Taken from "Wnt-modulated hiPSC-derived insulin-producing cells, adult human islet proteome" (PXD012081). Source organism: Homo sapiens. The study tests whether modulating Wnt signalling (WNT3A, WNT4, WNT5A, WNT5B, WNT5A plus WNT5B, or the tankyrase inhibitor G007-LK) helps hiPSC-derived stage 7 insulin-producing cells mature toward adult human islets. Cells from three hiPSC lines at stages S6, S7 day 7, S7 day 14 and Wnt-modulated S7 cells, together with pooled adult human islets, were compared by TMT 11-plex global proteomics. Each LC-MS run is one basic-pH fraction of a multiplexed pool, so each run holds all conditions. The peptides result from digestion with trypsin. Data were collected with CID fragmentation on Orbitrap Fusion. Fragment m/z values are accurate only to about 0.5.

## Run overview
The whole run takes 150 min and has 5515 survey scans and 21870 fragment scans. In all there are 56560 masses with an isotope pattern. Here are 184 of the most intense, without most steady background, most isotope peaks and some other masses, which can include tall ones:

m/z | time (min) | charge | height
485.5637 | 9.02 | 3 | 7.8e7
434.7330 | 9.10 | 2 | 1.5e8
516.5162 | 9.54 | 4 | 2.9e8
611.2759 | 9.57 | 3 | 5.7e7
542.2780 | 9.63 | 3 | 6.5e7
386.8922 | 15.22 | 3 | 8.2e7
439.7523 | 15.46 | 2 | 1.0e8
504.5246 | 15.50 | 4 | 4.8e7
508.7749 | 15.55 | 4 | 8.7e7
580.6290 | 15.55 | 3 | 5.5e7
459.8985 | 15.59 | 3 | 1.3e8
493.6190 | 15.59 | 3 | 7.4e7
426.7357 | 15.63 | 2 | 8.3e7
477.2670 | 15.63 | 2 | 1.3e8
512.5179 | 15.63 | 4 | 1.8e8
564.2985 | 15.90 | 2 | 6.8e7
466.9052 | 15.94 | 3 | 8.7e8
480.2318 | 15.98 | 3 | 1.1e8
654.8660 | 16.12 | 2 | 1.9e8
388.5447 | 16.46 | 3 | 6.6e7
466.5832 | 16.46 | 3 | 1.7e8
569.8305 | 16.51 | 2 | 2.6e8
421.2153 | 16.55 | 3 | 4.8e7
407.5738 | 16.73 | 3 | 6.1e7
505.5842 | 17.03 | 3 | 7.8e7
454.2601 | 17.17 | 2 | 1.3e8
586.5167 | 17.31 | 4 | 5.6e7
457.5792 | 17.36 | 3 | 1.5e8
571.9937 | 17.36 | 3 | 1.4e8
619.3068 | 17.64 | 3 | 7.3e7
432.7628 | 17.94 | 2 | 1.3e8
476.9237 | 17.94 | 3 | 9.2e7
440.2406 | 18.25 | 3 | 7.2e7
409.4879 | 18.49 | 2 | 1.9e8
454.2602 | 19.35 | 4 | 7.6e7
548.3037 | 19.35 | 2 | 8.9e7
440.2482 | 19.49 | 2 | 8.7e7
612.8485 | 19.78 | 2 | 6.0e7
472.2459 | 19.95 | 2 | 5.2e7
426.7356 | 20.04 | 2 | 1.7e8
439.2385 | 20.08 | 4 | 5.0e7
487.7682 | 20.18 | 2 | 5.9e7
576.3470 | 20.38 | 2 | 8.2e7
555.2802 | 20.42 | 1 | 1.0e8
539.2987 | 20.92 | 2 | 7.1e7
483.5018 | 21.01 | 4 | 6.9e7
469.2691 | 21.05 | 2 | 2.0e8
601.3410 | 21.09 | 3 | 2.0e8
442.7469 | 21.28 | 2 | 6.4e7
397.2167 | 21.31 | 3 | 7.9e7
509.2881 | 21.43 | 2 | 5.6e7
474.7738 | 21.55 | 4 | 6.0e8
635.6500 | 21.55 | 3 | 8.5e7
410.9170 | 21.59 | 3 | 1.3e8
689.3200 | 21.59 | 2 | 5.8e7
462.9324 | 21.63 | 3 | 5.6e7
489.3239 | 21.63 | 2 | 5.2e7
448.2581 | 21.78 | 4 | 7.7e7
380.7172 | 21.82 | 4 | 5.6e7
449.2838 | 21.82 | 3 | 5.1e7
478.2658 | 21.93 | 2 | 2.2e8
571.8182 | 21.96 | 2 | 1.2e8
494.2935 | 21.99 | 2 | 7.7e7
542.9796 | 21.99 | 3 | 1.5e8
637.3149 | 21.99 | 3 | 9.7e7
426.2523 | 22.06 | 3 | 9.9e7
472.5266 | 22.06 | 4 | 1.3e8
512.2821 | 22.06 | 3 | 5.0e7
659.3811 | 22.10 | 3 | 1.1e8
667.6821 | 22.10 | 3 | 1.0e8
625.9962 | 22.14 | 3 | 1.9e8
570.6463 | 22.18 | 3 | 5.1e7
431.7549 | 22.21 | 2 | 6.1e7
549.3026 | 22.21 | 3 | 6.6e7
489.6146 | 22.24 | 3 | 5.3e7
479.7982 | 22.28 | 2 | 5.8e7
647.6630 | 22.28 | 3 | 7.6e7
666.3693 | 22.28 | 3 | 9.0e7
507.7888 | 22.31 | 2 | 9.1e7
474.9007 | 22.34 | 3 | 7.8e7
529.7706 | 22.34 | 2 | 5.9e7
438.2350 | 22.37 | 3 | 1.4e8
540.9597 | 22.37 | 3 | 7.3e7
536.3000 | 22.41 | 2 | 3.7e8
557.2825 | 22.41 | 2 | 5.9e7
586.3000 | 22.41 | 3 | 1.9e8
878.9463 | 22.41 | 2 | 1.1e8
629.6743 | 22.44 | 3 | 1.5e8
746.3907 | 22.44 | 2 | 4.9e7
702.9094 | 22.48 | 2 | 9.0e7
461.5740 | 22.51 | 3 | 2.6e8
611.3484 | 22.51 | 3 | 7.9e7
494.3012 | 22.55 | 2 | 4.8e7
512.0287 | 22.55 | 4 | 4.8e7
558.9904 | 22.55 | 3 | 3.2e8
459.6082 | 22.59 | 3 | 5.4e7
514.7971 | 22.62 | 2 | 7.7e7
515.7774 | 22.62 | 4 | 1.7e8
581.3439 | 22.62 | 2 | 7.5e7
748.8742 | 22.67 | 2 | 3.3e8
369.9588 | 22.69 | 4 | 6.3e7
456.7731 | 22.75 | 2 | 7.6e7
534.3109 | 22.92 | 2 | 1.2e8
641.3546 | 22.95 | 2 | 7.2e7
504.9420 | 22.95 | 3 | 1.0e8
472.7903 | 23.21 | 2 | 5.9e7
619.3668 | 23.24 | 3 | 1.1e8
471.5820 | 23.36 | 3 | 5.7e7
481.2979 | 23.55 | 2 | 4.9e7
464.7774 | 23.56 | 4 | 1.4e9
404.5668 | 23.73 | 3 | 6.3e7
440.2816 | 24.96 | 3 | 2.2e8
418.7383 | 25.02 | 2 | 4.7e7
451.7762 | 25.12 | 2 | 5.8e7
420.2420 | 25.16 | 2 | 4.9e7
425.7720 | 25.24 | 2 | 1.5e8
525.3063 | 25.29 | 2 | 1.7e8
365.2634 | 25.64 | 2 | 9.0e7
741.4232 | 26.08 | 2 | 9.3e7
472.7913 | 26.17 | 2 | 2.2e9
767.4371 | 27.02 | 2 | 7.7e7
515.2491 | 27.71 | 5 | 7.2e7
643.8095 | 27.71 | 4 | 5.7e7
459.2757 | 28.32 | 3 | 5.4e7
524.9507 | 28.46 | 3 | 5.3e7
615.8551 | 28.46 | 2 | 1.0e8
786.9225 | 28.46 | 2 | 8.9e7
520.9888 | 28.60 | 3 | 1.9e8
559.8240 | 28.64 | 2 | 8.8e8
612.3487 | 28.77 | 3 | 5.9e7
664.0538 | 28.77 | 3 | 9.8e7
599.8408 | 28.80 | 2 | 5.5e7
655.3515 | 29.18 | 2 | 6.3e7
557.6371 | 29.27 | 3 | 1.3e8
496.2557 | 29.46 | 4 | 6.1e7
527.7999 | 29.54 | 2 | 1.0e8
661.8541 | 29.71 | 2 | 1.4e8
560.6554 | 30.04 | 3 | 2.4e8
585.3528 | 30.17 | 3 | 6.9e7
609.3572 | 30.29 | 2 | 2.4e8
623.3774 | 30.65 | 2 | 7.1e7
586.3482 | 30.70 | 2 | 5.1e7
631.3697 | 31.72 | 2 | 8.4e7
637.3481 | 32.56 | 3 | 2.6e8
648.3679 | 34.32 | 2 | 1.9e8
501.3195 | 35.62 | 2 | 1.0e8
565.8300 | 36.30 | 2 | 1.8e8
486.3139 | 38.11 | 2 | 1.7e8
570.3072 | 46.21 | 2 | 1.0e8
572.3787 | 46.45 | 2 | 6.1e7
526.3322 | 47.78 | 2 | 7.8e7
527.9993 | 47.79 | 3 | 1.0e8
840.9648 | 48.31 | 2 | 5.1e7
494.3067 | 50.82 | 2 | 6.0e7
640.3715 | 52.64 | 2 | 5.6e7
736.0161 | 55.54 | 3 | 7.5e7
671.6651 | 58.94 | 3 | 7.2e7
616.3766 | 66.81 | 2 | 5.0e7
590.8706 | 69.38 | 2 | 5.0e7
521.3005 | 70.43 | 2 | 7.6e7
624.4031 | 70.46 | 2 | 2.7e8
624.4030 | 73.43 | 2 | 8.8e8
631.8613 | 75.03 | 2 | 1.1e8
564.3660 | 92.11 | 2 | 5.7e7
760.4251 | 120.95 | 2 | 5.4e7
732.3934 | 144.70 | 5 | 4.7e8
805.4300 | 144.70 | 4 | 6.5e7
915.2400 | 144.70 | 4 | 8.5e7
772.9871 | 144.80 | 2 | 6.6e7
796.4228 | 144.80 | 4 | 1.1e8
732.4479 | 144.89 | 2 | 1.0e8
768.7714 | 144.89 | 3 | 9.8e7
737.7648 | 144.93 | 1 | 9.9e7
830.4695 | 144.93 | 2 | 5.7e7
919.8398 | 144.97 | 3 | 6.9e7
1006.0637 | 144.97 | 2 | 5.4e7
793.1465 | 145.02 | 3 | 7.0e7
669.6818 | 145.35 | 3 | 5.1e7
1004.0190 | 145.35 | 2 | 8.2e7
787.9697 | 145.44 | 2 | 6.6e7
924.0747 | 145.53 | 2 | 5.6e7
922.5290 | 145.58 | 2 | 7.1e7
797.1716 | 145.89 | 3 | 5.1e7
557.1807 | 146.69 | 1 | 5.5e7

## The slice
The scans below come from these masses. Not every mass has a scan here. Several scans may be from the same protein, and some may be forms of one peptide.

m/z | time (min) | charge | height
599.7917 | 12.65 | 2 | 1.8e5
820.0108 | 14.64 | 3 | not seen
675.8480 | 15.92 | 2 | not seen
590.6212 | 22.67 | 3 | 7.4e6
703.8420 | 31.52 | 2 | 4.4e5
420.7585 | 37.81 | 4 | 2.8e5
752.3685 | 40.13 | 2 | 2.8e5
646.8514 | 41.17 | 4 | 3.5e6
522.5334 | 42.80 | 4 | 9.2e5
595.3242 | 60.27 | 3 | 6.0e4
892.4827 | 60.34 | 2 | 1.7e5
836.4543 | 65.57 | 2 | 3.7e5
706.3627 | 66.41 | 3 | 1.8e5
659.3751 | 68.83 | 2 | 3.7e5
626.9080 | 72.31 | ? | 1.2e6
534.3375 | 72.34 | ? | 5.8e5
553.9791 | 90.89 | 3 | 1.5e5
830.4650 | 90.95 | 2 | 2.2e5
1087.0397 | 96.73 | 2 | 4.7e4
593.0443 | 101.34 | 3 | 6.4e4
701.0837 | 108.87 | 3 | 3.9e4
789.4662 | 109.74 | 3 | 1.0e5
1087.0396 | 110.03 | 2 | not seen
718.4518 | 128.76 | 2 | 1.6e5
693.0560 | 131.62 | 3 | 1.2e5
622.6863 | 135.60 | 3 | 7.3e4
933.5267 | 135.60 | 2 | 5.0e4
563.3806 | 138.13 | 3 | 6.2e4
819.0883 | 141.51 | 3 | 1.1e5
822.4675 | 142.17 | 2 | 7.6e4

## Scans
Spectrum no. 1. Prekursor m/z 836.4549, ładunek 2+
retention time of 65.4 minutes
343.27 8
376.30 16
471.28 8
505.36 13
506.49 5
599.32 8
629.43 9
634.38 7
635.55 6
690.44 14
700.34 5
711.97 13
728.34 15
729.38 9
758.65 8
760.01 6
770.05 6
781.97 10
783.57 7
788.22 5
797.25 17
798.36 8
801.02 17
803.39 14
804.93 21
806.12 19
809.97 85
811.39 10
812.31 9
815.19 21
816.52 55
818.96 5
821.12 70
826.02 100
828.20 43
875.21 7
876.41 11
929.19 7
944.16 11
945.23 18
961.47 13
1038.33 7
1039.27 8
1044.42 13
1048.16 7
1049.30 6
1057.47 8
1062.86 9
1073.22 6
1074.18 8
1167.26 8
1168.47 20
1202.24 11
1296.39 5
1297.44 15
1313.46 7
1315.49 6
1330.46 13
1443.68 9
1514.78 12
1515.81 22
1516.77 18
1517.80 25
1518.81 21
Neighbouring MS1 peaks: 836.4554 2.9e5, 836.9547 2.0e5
ID: [TMT6plex]-LQQEFYEEK[TMT6plex] (confidence 0.90)
Identified fragments: 376.30 = y1, 505.36 = y2, 634.38 = y3, 797.25 = y4, 343.27 = b1, 471.28 = b2, 599.32 = b3, 728.34 = b4, 1038.33 = b6, 1296.39 = b8, 700.34 = a4, 506.49 = y2 M+1, 798.36 = y4 M+1

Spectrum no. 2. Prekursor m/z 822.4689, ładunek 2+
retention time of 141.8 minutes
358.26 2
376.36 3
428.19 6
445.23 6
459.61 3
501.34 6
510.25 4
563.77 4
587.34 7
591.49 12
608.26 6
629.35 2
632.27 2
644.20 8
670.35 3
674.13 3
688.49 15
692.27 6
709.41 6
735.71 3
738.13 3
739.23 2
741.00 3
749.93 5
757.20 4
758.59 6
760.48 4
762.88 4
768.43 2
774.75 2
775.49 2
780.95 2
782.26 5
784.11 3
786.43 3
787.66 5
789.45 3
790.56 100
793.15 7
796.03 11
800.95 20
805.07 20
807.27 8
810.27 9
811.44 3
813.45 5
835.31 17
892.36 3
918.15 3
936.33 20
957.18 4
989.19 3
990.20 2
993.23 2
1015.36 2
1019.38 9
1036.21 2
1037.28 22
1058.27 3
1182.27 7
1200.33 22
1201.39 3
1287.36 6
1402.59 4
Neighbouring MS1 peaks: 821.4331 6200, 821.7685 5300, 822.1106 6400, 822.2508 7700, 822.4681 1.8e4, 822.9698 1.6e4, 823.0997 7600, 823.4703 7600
ID: [TMT6plex]-NVSVMTM[Oxidation]IFK[TMT6plex] (confidence 0.50)
Identified fragments: 376.36 = y1, 629.35 = b4, 760.48 = b5, 358.26 = y1-18

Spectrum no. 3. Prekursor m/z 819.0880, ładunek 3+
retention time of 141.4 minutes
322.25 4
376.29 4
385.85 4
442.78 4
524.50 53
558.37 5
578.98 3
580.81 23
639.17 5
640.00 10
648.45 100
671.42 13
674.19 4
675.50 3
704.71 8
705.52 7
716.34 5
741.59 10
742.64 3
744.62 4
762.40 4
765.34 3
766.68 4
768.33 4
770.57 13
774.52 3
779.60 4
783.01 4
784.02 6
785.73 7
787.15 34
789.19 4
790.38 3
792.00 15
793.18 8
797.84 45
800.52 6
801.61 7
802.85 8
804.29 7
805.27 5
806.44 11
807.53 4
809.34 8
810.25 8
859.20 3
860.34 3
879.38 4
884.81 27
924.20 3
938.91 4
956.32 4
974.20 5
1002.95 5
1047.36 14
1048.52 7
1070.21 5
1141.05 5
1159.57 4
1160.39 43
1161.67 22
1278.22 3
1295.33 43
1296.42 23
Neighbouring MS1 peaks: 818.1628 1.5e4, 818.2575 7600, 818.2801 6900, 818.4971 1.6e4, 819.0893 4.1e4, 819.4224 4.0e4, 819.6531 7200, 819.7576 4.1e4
ID: [TMT6plex]-TNLIVNYLPQNM[Oxidation]TQEEFR (confidence 0.99)
Identified fragments: 322.25 = y2, 809.34 = y6, 956.32 = y7, 1295.33 = y10, 648.45 = y10(2+), 704.71 = y11(2+), 558.37 = b3, 671.42 = b4, 770.57 = b5, 1047.36 = b7, 524.50 = b7(2+), 1160.39 = b8, 580.81 = b8(2+), 1002.95 = b15(2+), 1141.05 = b17(2+), 741.59 = b11-18(2+), 884.81 = b6 or y14-17(2+), 1048.52 = b7 M+1, 1296.42 = y10 M+1

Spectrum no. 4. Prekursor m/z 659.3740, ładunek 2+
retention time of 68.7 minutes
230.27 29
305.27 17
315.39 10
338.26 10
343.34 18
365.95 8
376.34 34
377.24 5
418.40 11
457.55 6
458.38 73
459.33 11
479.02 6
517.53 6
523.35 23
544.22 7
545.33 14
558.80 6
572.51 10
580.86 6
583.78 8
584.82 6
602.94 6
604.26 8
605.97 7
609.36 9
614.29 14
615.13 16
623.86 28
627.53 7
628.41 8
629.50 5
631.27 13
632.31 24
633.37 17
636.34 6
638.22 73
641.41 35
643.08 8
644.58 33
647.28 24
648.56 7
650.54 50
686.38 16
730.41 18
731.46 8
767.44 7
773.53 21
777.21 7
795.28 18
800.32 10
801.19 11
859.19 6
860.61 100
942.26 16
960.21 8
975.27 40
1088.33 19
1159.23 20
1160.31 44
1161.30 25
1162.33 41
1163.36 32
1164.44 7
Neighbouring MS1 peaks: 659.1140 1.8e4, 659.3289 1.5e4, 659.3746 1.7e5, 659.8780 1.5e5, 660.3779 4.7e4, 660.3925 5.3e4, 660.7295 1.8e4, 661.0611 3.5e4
ID: [TMT6plex]-LDSSYFK[TMT6plex] (confidence 0.99)
Identified fragments: 376.34 = y1, 523.35 = y2, 686.38 = y3, 773.53 = y4, 860.61 = y5, 975.27 = y6, 343.34 = b1, 458.38 = b2, 545.33 = b3, 632.31 = b4, 795.28 = b5, 614.29 = b4-18, 315.39 = a1, 517.53 = a3, 767.44 = a5, 650.54 = prec-18(2+), 377.24 = y1 M+1, 459.33 = b2 M+1

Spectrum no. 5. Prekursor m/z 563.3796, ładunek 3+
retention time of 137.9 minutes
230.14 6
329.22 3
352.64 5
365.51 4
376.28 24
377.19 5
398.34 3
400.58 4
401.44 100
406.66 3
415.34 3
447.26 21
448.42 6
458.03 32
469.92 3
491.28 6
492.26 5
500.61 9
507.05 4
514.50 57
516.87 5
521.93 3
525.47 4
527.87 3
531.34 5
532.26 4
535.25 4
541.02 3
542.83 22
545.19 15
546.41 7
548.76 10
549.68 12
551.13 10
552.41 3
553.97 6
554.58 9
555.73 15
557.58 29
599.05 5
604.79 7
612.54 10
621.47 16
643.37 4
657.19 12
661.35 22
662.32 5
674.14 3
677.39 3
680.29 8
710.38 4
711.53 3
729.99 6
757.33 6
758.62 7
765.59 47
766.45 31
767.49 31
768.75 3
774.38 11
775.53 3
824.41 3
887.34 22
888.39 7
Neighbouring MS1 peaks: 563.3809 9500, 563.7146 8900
ID: [TMT6plex]-VK[TMT6plex]DLLTLAK[TMT6plex] (confidence 0.95)
Identified fragments: 376.28 = y1, 447.26 = y2, 661.35 = y4, 774.38 = y5, 887.34 = y6, 329.22 = b1, 401.44 = b3(2+), 458.03 = b4(2+), 514.50 = b5(2+), 621.47 = b7(2+), 657.19 = b8(2+), 555.73 = b6-18(2+), 612.54 = b7-18(2+), 557.58 = prec-18(3+), 377.19 = y1 M+1, 448.42 = y2 M+1, 662.32 = y4 M+1, 775.53 = y5 M+1, 888.39 = y6 M+1

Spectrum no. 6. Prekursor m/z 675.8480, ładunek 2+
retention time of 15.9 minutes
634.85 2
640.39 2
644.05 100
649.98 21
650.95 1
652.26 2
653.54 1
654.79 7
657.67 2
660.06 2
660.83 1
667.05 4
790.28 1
ID: [TMT6plex]-STSM[Oxidation]PQLGER (confidence 0.60)
Identified fragments: 652.26 = b4, 667.05 = prec-18(2+)

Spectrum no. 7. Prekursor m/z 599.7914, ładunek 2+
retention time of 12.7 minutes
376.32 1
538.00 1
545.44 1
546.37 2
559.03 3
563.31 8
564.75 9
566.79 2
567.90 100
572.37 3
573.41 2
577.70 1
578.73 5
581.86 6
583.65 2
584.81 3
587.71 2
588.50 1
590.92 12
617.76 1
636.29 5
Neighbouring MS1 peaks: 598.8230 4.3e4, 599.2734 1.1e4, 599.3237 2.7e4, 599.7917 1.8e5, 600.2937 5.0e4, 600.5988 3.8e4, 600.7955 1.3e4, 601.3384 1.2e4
ID: [TMT6plex]-SMDNM[Oxidation]TVR (confidence 0.90)
Identified fragments: 636.29 = y5, 563.31 = b3, 590.92 = prec-18(2+)

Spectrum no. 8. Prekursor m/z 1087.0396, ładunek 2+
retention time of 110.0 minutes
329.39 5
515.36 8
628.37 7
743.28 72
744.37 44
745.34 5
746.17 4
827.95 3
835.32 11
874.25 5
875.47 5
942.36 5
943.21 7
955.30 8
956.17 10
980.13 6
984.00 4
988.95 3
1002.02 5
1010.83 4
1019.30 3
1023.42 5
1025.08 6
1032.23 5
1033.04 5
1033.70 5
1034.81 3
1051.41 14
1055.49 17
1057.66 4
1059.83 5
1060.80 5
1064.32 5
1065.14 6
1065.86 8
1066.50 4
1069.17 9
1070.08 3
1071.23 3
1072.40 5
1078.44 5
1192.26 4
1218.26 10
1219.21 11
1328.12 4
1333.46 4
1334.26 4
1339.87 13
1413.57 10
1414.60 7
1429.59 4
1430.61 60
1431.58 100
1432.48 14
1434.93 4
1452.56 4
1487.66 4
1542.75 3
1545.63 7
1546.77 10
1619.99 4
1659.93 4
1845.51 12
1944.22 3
ID: [TMT6plex]-VWLDPN[Deamidated]ETNEIANANSR (confidence 0.90)
Identified fragments: 874.25 = y8, 1218.26 = y11, 1333.46 = y12, 1430.61 = y13, 1545.63 = y14, 329.39 = b1, 515.36 = b2, 628.37 = b3, 743.28 = b4, 955.30 = b6, 1072.40 = y10-17, 1413.57 = y13-17, 1066.50 = b7-18, 744.37 = b4 M+1, 1414.60 = y13-17 M+1

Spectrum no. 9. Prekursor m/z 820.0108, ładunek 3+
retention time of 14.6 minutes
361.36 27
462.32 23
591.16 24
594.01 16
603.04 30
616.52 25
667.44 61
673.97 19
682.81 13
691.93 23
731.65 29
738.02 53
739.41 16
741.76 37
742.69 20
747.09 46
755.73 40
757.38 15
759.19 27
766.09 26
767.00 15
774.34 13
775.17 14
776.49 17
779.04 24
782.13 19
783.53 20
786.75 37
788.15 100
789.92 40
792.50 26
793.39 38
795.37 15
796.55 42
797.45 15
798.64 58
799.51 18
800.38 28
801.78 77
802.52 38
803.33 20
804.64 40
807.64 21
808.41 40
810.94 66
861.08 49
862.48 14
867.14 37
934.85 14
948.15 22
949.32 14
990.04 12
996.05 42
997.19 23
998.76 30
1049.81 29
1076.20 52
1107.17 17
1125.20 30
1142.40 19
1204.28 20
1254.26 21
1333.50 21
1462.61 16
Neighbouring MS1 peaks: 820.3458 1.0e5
ID: [TMT6plex]-QEEMNSQQEEEEM[Oxidation]ETDAR (confidence 0.99)
Identified fragments: 591.16 = y5, 738.02 = y6, 867.14 = y7, 996.05 = y8, 1125.20 = y9, 1254.26 = y10, 691.93 = y11(2+), 755.73 = y12(2+), 747.09 = b4, 948.15 = b6, 1076.20 = b7, 1204.28 = b8, 667.44 = b9(2+), 731.65 = b10(2+), 796.55 = b11(2+), 998.76 = b14(2+), 1142.40 = b17(2+), 861.08 = b5 or b12(2+), 1107.17 = b16(2+) or y9-18, 949.32 = b6 M+1, 997.19 = y8 M+1

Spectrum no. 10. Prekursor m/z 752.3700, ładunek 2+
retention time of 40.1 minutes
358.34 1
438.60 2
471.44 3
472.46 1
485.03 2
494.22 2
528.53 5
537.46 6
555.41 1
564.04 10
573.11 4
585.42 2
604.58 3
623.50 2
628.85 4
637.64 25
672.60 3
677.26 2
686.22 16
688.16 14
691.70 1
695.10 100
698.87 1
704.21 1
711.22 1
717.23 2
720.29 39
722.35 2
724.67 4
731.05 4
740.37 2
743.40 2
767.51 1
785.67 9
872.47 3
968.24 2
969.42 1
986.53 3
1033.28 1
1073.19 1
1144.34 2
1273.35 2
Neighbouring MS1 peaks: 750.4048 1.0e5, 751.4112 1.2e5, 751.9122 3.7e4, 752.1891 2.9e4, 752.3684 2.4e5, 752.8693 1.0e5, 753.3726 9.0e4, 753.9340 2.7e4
ID: [TMT6plex]-AHFSISNSAEDP (confidence 0.99)
Identified fragments: 585.42 = b3, 672.60 = b4, 785.67 = b5, 872.47 = b6, 986.53 = b7, 537.46 = b8(2+), 637.64 = b10(2+), 695.10 = b11(2+), 564.04 = b9-18(2+), 686.22 = b11-18(2+) or b11-17(2+)

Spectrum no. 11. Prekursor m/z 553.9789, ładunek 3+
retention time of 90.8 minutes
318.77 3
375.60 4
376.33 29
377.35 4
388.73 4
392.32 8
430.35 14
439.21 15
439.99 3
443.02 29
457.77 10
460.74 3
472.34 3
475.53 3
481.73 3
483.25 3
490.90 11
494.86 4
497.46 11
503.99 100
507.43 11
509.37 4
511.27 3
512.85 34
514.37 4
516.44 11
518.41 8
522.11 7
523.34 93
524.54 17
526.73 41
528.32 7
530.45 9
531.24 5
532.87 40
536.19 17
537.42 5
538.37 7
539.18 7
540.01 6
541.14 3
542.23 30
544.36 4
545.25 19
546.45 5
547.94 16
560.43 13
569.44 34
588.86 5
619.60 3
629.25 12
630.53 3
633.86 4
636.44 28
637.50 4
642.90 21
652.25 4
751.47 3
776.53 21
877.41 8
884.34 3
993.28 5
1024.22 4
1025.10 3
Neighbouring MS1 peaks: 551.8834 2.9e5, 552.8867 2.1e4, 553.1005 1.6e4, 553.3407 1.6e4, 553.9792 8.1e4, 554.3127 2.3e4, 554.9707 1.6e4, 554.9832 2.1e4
ID: [TMT6plex]-NVSVM[Oxidation]TM[Oxidation]IFK[TMT6plex] (confidence 0.99)
Identified fragments: 376.33 = y1, 523.34 = y2, 636.44 = y3, 443.02 = y5(2+), 516.44 = y6(2+), 530.45 = b3, 629.25 = b4, 776.53 = b5, 388.73 = b5(2+), 877.41 = b6, 439.21 = b6(2+), 512.85 = b7(2+), 569.44 = b8(2+), 642.90 = b9(2+), 507.43 = y6-18(2+), 430.35 = b6-18(2+), 503.99 = b7-18(2+), 560.43 = b8-18(2+), 547.94 = prec-18(3+), 377.35 = y1 M+1, 524.54 = y2 M+1, 637.50 = y3 M+1

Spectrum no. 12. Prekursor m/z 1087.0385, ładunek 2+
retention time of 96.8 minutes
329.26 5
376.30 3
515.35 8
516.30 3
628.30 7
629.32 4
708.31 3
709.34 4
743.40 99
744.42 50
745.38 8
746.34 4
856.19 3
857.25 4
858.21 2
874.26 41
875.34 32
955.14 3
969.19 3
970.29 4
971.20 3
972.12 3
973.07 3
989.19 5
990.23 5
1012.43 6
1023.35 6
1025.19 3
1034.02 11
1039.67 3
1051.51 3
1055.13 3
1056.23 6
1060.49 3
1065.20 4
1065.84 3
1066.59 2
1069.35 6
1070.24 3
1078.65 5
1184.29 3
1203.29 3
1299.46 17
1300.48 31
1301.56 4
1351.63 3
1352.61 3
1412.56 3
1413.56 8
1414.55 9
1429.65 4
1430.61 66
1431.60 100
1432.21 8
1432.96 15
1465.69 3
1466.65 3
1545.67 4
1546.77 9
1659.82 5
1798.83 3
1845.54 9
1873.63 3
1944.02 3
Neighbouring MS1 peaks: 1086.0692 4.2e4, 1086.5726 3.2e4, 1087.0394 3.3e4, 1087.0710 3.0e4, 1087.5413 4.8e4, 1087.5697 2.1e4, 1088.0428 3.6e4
Same precursor as scan 8, but 13 min earlier. A modification may sit on another residue here, which would move the fragments between the two sites. The peaks in common include that scan's b1, b2, b3, b4, y8, y13 and y14.
ID: [TMT6plex]-VWLDPNETN[Deamidated]EIANANSR (confidence 0.95)
Identified fragments: 376.30 = y3, 874.26 = y8, 1430.61 = y13, 1545.67 = y14, 329.26 = b1, 515.35 = b2, 628.30 = b3, 743.40 = b4, 1299.46 = b9, 857.25 = y8-17, 1412.56 = y13-18, 1413.56 = y13-17, 516.30 = b2 M+1, 629.32 = b3 M+1, 744.42 = b4 M+1, 858.21 = y8-17 M+1, 1414.55 = y13-17 M+1

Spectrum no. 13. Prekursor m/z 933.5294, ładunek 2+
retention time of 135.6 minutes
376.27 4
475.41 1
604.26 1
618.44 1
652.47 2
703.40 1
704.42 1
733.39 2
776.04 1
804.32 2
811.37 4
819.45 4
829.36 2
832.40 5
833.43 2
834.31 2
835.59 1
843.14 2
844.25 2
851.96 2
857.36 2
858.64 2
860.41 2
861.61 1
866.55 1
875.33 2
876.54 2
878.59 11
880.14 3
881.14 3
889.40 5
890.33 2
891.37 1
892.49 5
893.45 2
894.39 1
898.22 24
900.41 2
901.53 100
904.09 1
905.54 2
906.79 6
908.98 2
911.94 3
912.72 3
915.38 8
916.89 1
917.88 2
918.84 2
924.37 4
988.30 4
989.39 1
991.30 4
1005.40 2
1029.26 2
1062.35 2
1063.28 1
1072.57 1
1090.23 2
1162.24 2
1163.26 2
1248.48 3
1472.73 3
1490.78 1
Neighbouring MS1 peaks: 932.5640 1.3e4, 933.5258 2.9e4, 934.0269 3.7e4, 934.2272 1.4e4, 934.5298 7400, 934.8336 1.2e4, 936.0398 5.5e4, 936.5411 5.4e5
ID: [TMT6plex]-M[Oxidation]QLGTVLPEFEK[TMT6plex] (confidence 0.90)
Identified fragments: 376.27 = y1, 652.47 = y3, 878.59 = y5, 991.30 = y6, 1248.48 = y9, 875.33 = b6, 988.30 = b7, 924.37 = prec-18(2+), 989.39 = b7 M+1

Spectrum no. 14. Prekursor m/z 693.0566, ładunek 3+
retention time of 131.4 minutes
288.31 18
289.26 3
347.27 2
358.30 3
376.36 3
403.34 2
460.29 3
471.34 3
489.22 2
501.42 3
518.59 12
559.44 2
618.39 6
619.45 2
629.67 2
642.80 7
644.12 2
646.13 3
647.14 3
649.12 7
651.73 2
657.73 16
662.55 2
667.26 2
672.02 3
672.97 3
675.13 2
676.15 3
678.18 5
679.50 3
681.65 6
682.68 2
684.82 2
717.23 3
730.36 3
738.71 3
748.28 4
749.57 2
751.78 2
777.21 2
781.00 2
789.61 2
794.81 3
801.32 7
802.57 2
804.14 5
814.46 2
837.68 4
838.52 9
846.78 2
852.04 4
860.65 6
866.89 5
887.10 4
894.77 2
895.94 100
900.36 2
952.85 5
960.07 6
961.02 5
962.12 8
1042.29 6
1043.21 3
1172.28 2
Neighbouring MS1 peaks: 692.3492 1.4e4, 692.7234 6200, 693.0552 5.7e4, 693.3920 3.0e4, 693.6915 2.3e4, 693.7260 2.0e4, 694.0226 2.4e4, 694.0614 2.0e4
ID: [TMT6plex]-QIFPVLDC[Carbamidomethyl]K[TMT6plex]DDLR (confidence 0.99)
Identified fragments: 288.31 = y2, 403.34 = y3, 518.59 = y6(2+), 804.14 = y11(2+), 860.65 = y12(2+), 358.30 = b1, 471.34 = b2, 618.39 = b3, 814.46 = b5, 895.94 = b11(2+), 619.45 = b3 M+1

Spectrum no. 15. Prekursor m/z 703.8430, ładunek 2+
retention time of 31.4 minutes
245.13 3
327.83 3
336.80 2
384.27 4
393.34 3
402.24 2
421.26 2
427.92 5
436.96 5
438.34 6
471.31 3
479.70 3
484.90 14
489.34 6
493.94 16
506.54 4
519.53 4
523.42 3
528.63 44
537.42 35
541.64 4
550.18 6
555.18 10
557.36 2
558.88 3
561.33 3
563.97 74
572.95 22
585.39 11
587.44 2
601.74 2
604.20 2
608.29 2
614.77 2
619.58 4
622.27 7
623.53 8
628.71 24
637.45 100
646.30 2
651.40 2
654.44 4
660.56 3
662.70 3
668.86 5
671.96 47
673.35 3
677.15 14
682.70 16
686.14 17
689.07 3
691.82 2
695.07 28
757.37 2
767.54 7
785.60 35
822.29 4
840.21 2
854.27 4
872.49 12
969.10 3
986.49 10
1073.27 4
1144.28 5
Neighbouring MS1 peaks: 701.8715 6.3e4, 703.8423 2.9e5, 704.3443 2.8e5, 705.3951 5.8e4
Compared with scan 10, this peptide measures about 97.05 Da lighter. The peaks in common include that scan's b3, b5, b6, b7, b8(2+) and b10(2+).
ID: [TMT6plex]-AHFSISNSAED (confidence 0.99)
Identified fragments: 421.26 = y4, 622.27 = y6, 822.29 = y8, 438.34 = b2, 585.39 = b3, 785.60 = b5, 872.49 = b6, 986.49 = b7, 493.94 = b7(2+), 537.42 = b8(2+), 572.95 = b9(2+), 637.45 = b10(2+), 245.13 = y2-18, 604.20 = y6-18, 654.44 = b4-18, 767.54 = b5-18, 484.90 = b7-18(2+), 563.97 = b9-18(2+), 557.36 = a3, 695.07 = prec-18(2+)

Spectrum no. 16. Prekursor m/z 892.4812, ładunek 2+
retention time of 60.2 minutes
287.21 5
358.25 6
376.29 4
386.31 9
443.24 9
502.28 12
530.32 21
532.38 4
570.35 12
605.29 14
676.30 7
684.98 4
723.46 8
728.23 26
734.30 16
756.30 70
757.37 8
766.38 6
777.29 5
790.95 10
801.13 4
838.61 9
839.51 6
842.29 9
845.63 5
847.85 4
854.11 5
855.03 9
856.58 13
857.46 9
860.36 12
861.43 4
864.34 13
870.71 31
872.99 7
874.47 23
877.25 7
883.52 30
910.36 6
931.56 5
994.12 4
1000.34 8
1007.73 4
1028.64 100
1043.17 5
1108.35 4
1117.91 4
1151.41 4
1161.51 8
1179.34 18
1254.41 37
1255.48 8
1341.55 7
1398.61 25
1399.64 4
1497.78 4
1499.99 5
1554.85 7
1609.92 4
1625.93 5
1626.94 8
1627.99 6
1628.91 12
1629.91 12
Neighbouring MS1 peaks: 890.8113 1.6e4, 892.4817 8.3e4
ID: [TMT6plex]-GVGSPEPGPTAPYLGR (confidence 0.99)
Identified fragments: 605.29 = y5, 676.30 = y6, 777.29 = y7, 874.47 = y8, 931.56 = y9, 1028.64 = y10, 1254.41 = y12, 1341.55 = y13, 1398.61 = y14, 1497.78 = y15, 287.21 = b1, 386.31 = b2, 443.24 = b3, 530.32 = b4, 756.30 = b6, 910.36 = b8, 1007.73 = b9, 1108.35 = b10, 1179.34 = b11, 1609.92 = b15, 570.35 = y11-18(2+), 1161.51 = b11-18, 358.25 = a2, 502.28 = a4, 728.23 = a6, 883.52 = prec-18(2+), 757.37 = b6 M+1, 1255.48 = y12 M+1, 1399.64 = y14 M+1

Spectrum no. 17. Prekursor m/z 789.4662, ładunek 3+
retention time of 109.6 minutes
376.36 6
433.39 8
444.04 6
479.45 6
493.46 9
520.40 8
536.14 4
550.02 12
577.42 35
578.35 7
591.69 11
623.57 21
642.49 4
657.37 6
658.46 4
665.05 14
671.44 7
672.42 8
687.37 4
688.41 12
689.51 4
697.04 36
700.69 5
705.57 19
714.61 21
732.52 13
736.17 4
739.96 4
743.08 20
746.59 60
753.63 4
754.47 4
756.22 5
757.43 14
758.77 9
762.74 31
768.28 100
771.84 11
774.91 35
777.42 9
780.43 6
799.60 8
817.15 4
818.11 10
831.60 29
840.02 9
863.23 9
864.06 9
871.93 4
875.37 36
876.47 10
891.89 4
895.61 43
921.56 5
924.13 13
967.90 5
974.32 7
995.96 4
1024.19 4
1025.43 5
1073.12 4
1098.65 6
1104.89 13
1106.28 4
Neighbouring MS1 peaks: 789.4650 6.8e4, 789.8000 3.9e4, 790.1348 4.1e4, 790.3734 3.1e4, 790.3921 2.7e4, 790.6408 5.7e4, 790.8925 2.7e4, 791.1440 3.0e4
ID: [TMT6plex]-GK[TMT6plex]QNVIM[Oxidation]FVGLQGSGK[TMT6plex] (confidence 0.99)
Identified fragments: 376.36 = y1, 433.39 = y2, 520.40 = y3, 577.42 = y4, 705.57 = y5, 875.37 = y7, 493.46 = b5(2+), 1098.65 = b6, 550.02 = b6(2+), 623.57 = b7(2+), 697.04 = b8(2+), 746.59 = b9(2+), 774.91 = b10(2+), 831.60 = b11(2+), 895.61 = b12(2+), 924.13 = b13(2+), 995.96 = b15(2+), 687.37 = y5-18, 754.47 = b3-18, 578.35 = y4 M+1, 876.47 = y7 M+1

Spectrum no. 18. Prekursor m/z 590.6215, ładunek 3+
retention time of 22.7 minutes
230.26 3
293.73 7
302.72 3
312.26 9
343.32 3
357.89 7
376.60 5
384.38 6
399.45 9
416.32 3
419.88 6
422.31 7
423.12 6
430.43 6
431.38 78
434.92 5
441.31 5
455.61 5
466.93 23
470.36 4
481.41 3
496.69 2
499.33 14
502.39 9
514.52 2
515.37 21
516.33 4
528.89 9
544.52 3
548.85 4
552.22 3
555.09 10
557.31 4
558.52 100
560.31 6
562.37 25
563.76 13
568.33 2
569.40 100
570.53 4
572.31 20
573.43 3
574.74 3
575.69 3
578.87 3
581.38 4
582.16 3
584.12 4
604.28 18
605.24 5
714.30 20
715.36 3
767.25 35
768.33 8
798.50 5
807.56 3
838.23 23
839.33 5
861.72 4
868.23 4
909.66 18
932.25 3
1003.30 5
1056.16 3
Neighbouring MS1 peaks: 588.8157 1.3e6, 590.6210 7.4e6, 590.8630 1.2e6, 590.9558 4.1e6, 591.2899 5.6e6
ID: [TMT6plex]-GEVAQM[Oxidation]AAYYEHR (confidence 0.99)
Identified fragments: 312.26 = y2, 441.31 = y3, 604.28 = y4, 767.25 = y5, 838.23 = y6, 419.88 = y6(2+), 909.66 = y7, 528.89 = y8(2+), 416.32 = b2, 515.37 = b3, 714.30 = b5, 431.38 = b6(2+), 466.93 = b7(2+), 502.39 = b8(2+), 798.50 = b12(2+), 568.33 = b4-18, 516.33 = b3 M+1, 605.24 = y4 M+1, 715.36 = b5 M+1, 768.33 = y5 M+1, 839.33 = y6 M+1

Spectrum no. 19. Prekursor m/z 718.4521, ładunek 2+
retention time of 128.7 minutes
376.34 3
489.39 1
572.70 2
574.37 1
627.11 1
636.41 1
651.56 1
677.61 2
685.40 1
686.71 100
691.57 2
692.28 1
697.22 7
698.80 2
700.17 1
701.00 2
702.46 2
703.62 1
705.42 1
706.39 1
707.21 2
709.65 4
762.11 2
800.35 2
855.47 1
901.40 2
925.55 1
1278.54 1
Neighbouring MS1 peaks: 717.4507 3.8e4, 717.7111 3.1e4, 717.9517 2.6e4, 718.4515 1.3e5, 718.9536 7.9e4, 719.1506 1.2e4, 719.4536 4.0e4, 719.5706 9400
ID: [TMT6plex]-GSSLLLM[Oxidation]LK[TMT6plex] (confidence 0.90)
Identified fragments: 376.34 = y1, 489.39 = y2, 636.41 = y3, 574.37 = b4, 709.65 = prec-18(2+)

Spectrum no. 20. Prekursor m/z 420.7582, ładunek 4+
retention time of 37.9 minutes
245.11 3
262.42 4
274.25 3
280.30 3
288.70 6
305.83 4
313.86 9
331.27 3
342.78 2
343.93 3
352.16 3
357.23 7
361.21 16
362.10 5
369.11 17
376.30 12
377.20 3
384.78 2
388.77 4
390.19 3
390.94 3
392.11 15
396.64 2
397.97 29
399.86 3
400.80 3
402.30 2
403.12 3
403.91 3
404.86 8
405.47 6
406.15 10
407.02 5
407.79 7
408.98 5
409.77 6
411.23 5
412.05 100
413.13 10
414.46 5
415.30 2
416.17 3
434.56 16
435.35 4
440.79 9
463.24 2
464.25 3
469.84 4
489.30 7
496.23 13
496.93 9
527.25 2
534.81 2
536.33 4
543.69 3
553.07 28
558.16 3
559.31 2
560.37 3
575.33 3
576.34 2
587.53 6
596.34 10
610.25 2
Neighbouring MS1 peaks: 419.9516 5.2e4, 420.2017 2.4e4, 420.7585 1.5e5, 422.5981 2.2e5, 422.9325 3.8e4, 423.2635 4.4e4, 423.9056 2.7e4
ID: no reliable match

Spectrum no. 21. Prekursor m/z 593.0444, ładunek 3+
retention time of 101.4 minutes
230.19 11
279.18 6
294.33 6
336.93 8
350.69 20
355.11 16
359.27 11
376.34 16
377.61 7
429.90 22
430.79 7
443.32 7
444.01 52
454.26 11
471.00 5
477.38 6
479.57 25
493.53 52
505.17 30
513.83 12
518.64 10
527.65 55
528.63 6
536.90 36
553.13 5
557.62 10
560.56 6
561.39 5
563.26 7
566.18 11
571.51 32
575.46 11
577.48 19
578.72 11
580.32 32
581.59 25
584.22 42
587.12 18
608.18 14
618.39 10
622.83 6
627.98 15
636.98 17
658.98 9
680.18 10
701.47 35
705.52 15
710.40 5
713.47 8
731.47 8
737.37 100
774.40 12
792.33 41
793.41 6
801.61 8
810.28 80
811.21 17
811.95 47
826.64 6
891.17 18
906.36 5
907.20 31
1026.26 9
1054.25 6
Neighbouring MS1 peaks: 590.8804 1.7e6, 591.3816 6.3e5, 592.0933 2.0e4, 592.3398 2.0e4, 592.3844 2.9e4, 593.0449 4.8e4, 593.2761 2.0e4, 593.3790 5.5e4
ID: [TMT6plex]-K[TMT6plex]LWVSSLEK[TMT6plex] (confidence 0.99)
Identified fragments: 376.34 = y1, 505.17 = y2, 618.39 = y3, 792.33 = y5, 294.33 = b1(2+), 350.69 = b2(2+), 444.01 = b3(2+), 493.53 = b4(2+), 536.90 = b5(2+), 580.32 = b6(2+), 636.98 = b7(2+), 701.47 = b8(2+), 627.98 = b7-18(2+), 793.41 = y5 M+1

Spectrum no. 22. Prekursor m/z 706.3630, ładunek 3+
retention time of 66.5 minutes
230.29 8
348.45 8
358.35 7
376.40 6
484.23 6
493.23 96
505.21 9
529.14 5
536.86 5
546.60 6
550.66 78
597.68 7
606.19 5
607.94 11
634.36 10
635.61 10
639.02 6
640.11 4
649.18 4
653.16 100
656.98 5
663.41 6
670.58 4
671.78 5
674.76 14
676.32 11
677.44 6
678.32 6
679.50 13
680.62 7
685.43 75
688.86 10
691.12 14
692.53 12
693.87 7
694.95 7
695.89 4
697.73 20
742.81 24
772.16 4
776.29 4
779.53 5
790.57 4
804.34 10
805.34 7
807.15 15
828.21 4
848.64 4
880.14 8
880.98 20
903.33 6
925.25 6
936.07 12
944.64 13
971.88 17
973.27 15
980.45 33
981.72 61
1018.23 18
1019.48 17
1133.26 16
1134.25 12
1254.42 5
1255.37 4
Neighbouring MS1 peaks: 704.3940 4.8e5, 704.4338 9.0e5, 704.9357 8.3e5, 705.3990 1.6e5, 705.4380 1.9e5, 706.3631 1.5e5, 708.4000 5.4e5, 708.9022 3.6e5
ID: [TMT6plex]-QFEGLVDDC[Carbamidomethyl]EYK[TMT6plex]R (confidence 0.99)
Identified fragments: 493.23 = y5(2+), 550.66 = y6(2+), 607.94 = y7(2+), 742.81 = y10(2+), 880.14 = y12(2+), 505.21 = b2, 634.36 = b3, 691.12 = b4, 804.34 = b5, 903.33 = b6, 1018.23 = b7, 1133.26 = b8, 971.88 = b12(2+), 606.19 = a3, 807.15 = y11(2+) or y4-17, 1134.25 = b8 M+1

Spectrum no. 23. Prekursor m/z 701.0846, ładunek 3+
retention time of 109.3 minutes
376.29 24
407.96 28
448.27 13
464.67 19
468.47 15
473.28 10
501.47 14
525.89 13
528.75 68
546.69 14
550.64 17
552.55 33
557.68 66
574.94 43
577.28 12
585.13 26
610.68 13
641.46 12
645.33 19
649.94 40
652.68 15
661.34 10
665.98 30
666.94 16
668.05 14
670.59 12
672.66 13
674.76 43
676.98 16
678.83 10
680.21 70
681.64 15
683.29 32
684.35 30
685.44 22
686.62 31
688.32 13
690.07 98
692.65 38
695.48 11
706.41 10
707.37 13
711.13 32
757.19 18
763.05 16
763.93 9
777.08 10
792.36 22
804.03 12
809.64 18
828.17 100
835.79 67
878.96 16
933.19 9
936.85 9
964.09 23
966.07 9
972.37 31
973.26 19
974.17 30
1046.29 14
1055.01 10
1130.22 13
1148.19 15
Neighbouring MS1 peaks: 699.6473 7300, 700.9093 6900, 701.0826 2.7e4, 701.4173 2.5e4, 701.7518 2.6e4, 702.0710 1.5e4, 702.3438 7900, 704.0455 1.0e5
ID: [TMT6plex]-K[TMT6plex]VQIQLENLESSVR (confidence 0.99)
Identified fragments: 448.27 = y4, 577.28 = y5, 686.62 = b2, 407.96 = b3(2+), 528.75 = b5(2+), 585.13 = b6(2+), 706.41 = b8(2+), 763.05 = b9(2+), 964.09 = b13(2+)

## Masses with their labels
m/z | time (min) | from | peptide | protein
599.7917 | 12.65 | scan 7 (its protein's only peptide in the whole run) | [TMT6plex]-SMDNM[Oxidation]TVR | FDX1 (rests on one peptide)
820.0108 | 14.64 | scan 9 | [TMT6plex]-QEEMNSQQEEEEM[Oxidation]ETDAR | SF3B2
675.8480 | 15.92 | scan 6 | [TMT6plex]-STSM[Oxidation]PQLGER (uncertain) | PCTP, if the peptide is right
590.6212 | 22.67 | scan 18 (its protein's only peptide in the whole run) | [TMT6plex]-GEVAQM[Oxidation]AAYYEHR | RFC3 (rests on one peptide)
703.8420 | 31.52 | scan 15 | [TMT6plex]-AHFSISNSAED | AMY2A (or a close relative)
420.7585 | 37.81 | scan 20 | no label | -
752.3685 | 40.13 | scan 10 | [TMT6plex]-AHFSISNSAEDP | AMY2A (or a close relative)
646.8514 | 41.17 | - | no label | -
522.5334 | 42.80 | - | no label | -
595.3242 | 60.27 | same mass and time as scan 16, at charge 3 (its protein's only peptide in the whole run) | [TMT6plex]-GVGSPEPGPTAPYLGR | ZDHHC5 (rests on one peptide)
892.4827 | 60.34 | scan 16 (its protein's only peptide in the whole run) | [TMT6plex]-GVGSPEPGPTAPYLGR | ZDHHC5 (rests on one peptide)
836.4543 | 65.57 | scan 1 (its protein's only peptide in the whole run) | [TMT6plex]-LQQEFYEEK[TMT6plex] | BCL9 (rests on one peptide)
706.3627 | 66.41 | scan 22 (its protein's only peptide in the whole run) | [TMT6plex]-QFEGLVDDC[Carbamidomethyl]EYK[TMT6plex]R | DLGAP5 (rests on one peptide)
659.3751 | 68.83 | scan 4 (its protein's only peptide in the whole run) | [TMT6plex]-LDSSYFK[TMT6plex] | FAM83B (rests on one peptide)
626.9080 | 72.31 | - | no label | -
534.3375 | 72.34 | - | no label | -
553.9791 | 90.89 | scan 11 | [TMT6plex]-NVSVM[Oxidation]TM[Oxidation]IFK[TMT6plex] | EIF2B5
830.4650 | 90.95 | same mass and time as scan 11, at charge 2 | [TMT6plex]-NVSVM[Oxidation]TM[Oxidation]IFK[TMT6plex] | EIF2B5
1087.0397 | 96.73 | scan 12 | [TMT6plex]-VWLDPNETN[Deamidated]EIANANSR | RPL19
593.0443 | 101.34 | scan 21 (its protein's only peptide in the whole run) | [TMT6plex]-K[TMT6plex]LWVSSLEK[TMT6plex] | ATF7 (rests on one peptide)
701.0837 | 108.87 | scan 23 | [TMT6plex]-K[TMT6plex]VQIQLENLESSVR | PLXNB1
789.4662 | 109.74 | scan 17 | [TMT6plex]-GK[TMT6plex]QNVIM[Oxidation]FVGLQGSGK[TMT6plex] | SRP54
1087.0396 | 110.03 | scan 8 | [TMT6plex]-VWLDPN[Deamidated]ETNEIANANSR | RPL19
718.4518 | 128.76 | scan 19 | [TMT6plex]-GSSLLLM[Oxidation]LK[TMT6plex] | LNPEP
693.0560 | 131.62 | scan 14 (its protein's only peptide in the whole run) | [TMT6plex]-QIFPVLDC[Carbamidomethyl]K[TMT6plex]DDLR | SUPV3L1 (rests on one peptide)
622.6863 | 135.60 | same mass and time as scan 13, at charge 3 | [TMT6plex]-M[Oxidation]QLGTVLPEFEK[TMT6plex] | SLC25A16
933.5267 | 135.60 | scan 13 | [TMT6plex]-M[Oxidation]QLGTVLPEFEK[TMT6plex] | SLC25A16
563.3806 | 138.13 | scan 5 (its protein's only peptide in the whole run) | [TMT6plex]-VK[TMT6plex]DLLTLAK[TMT6plex] | SPECC1L (rests on one peptide)
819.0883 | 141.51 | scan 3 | [TMT6plex]-TNLIVNYLPQNM[Oxidation]TQEEFR | ELAVL4
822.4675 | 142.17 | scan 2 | [TMT6plex]-NVSVMTM[Oxidation]IFK[TMT6plex] (uncertain) | EIF2B5, if the peptide is right

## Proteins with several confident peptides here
- Scans 10 and 15: 2 peptides of Pancreatic alpha-amylase (AMY2A, P04746). These scans cover residues 490-501 of its 511 residues. Each could also come from a close relative.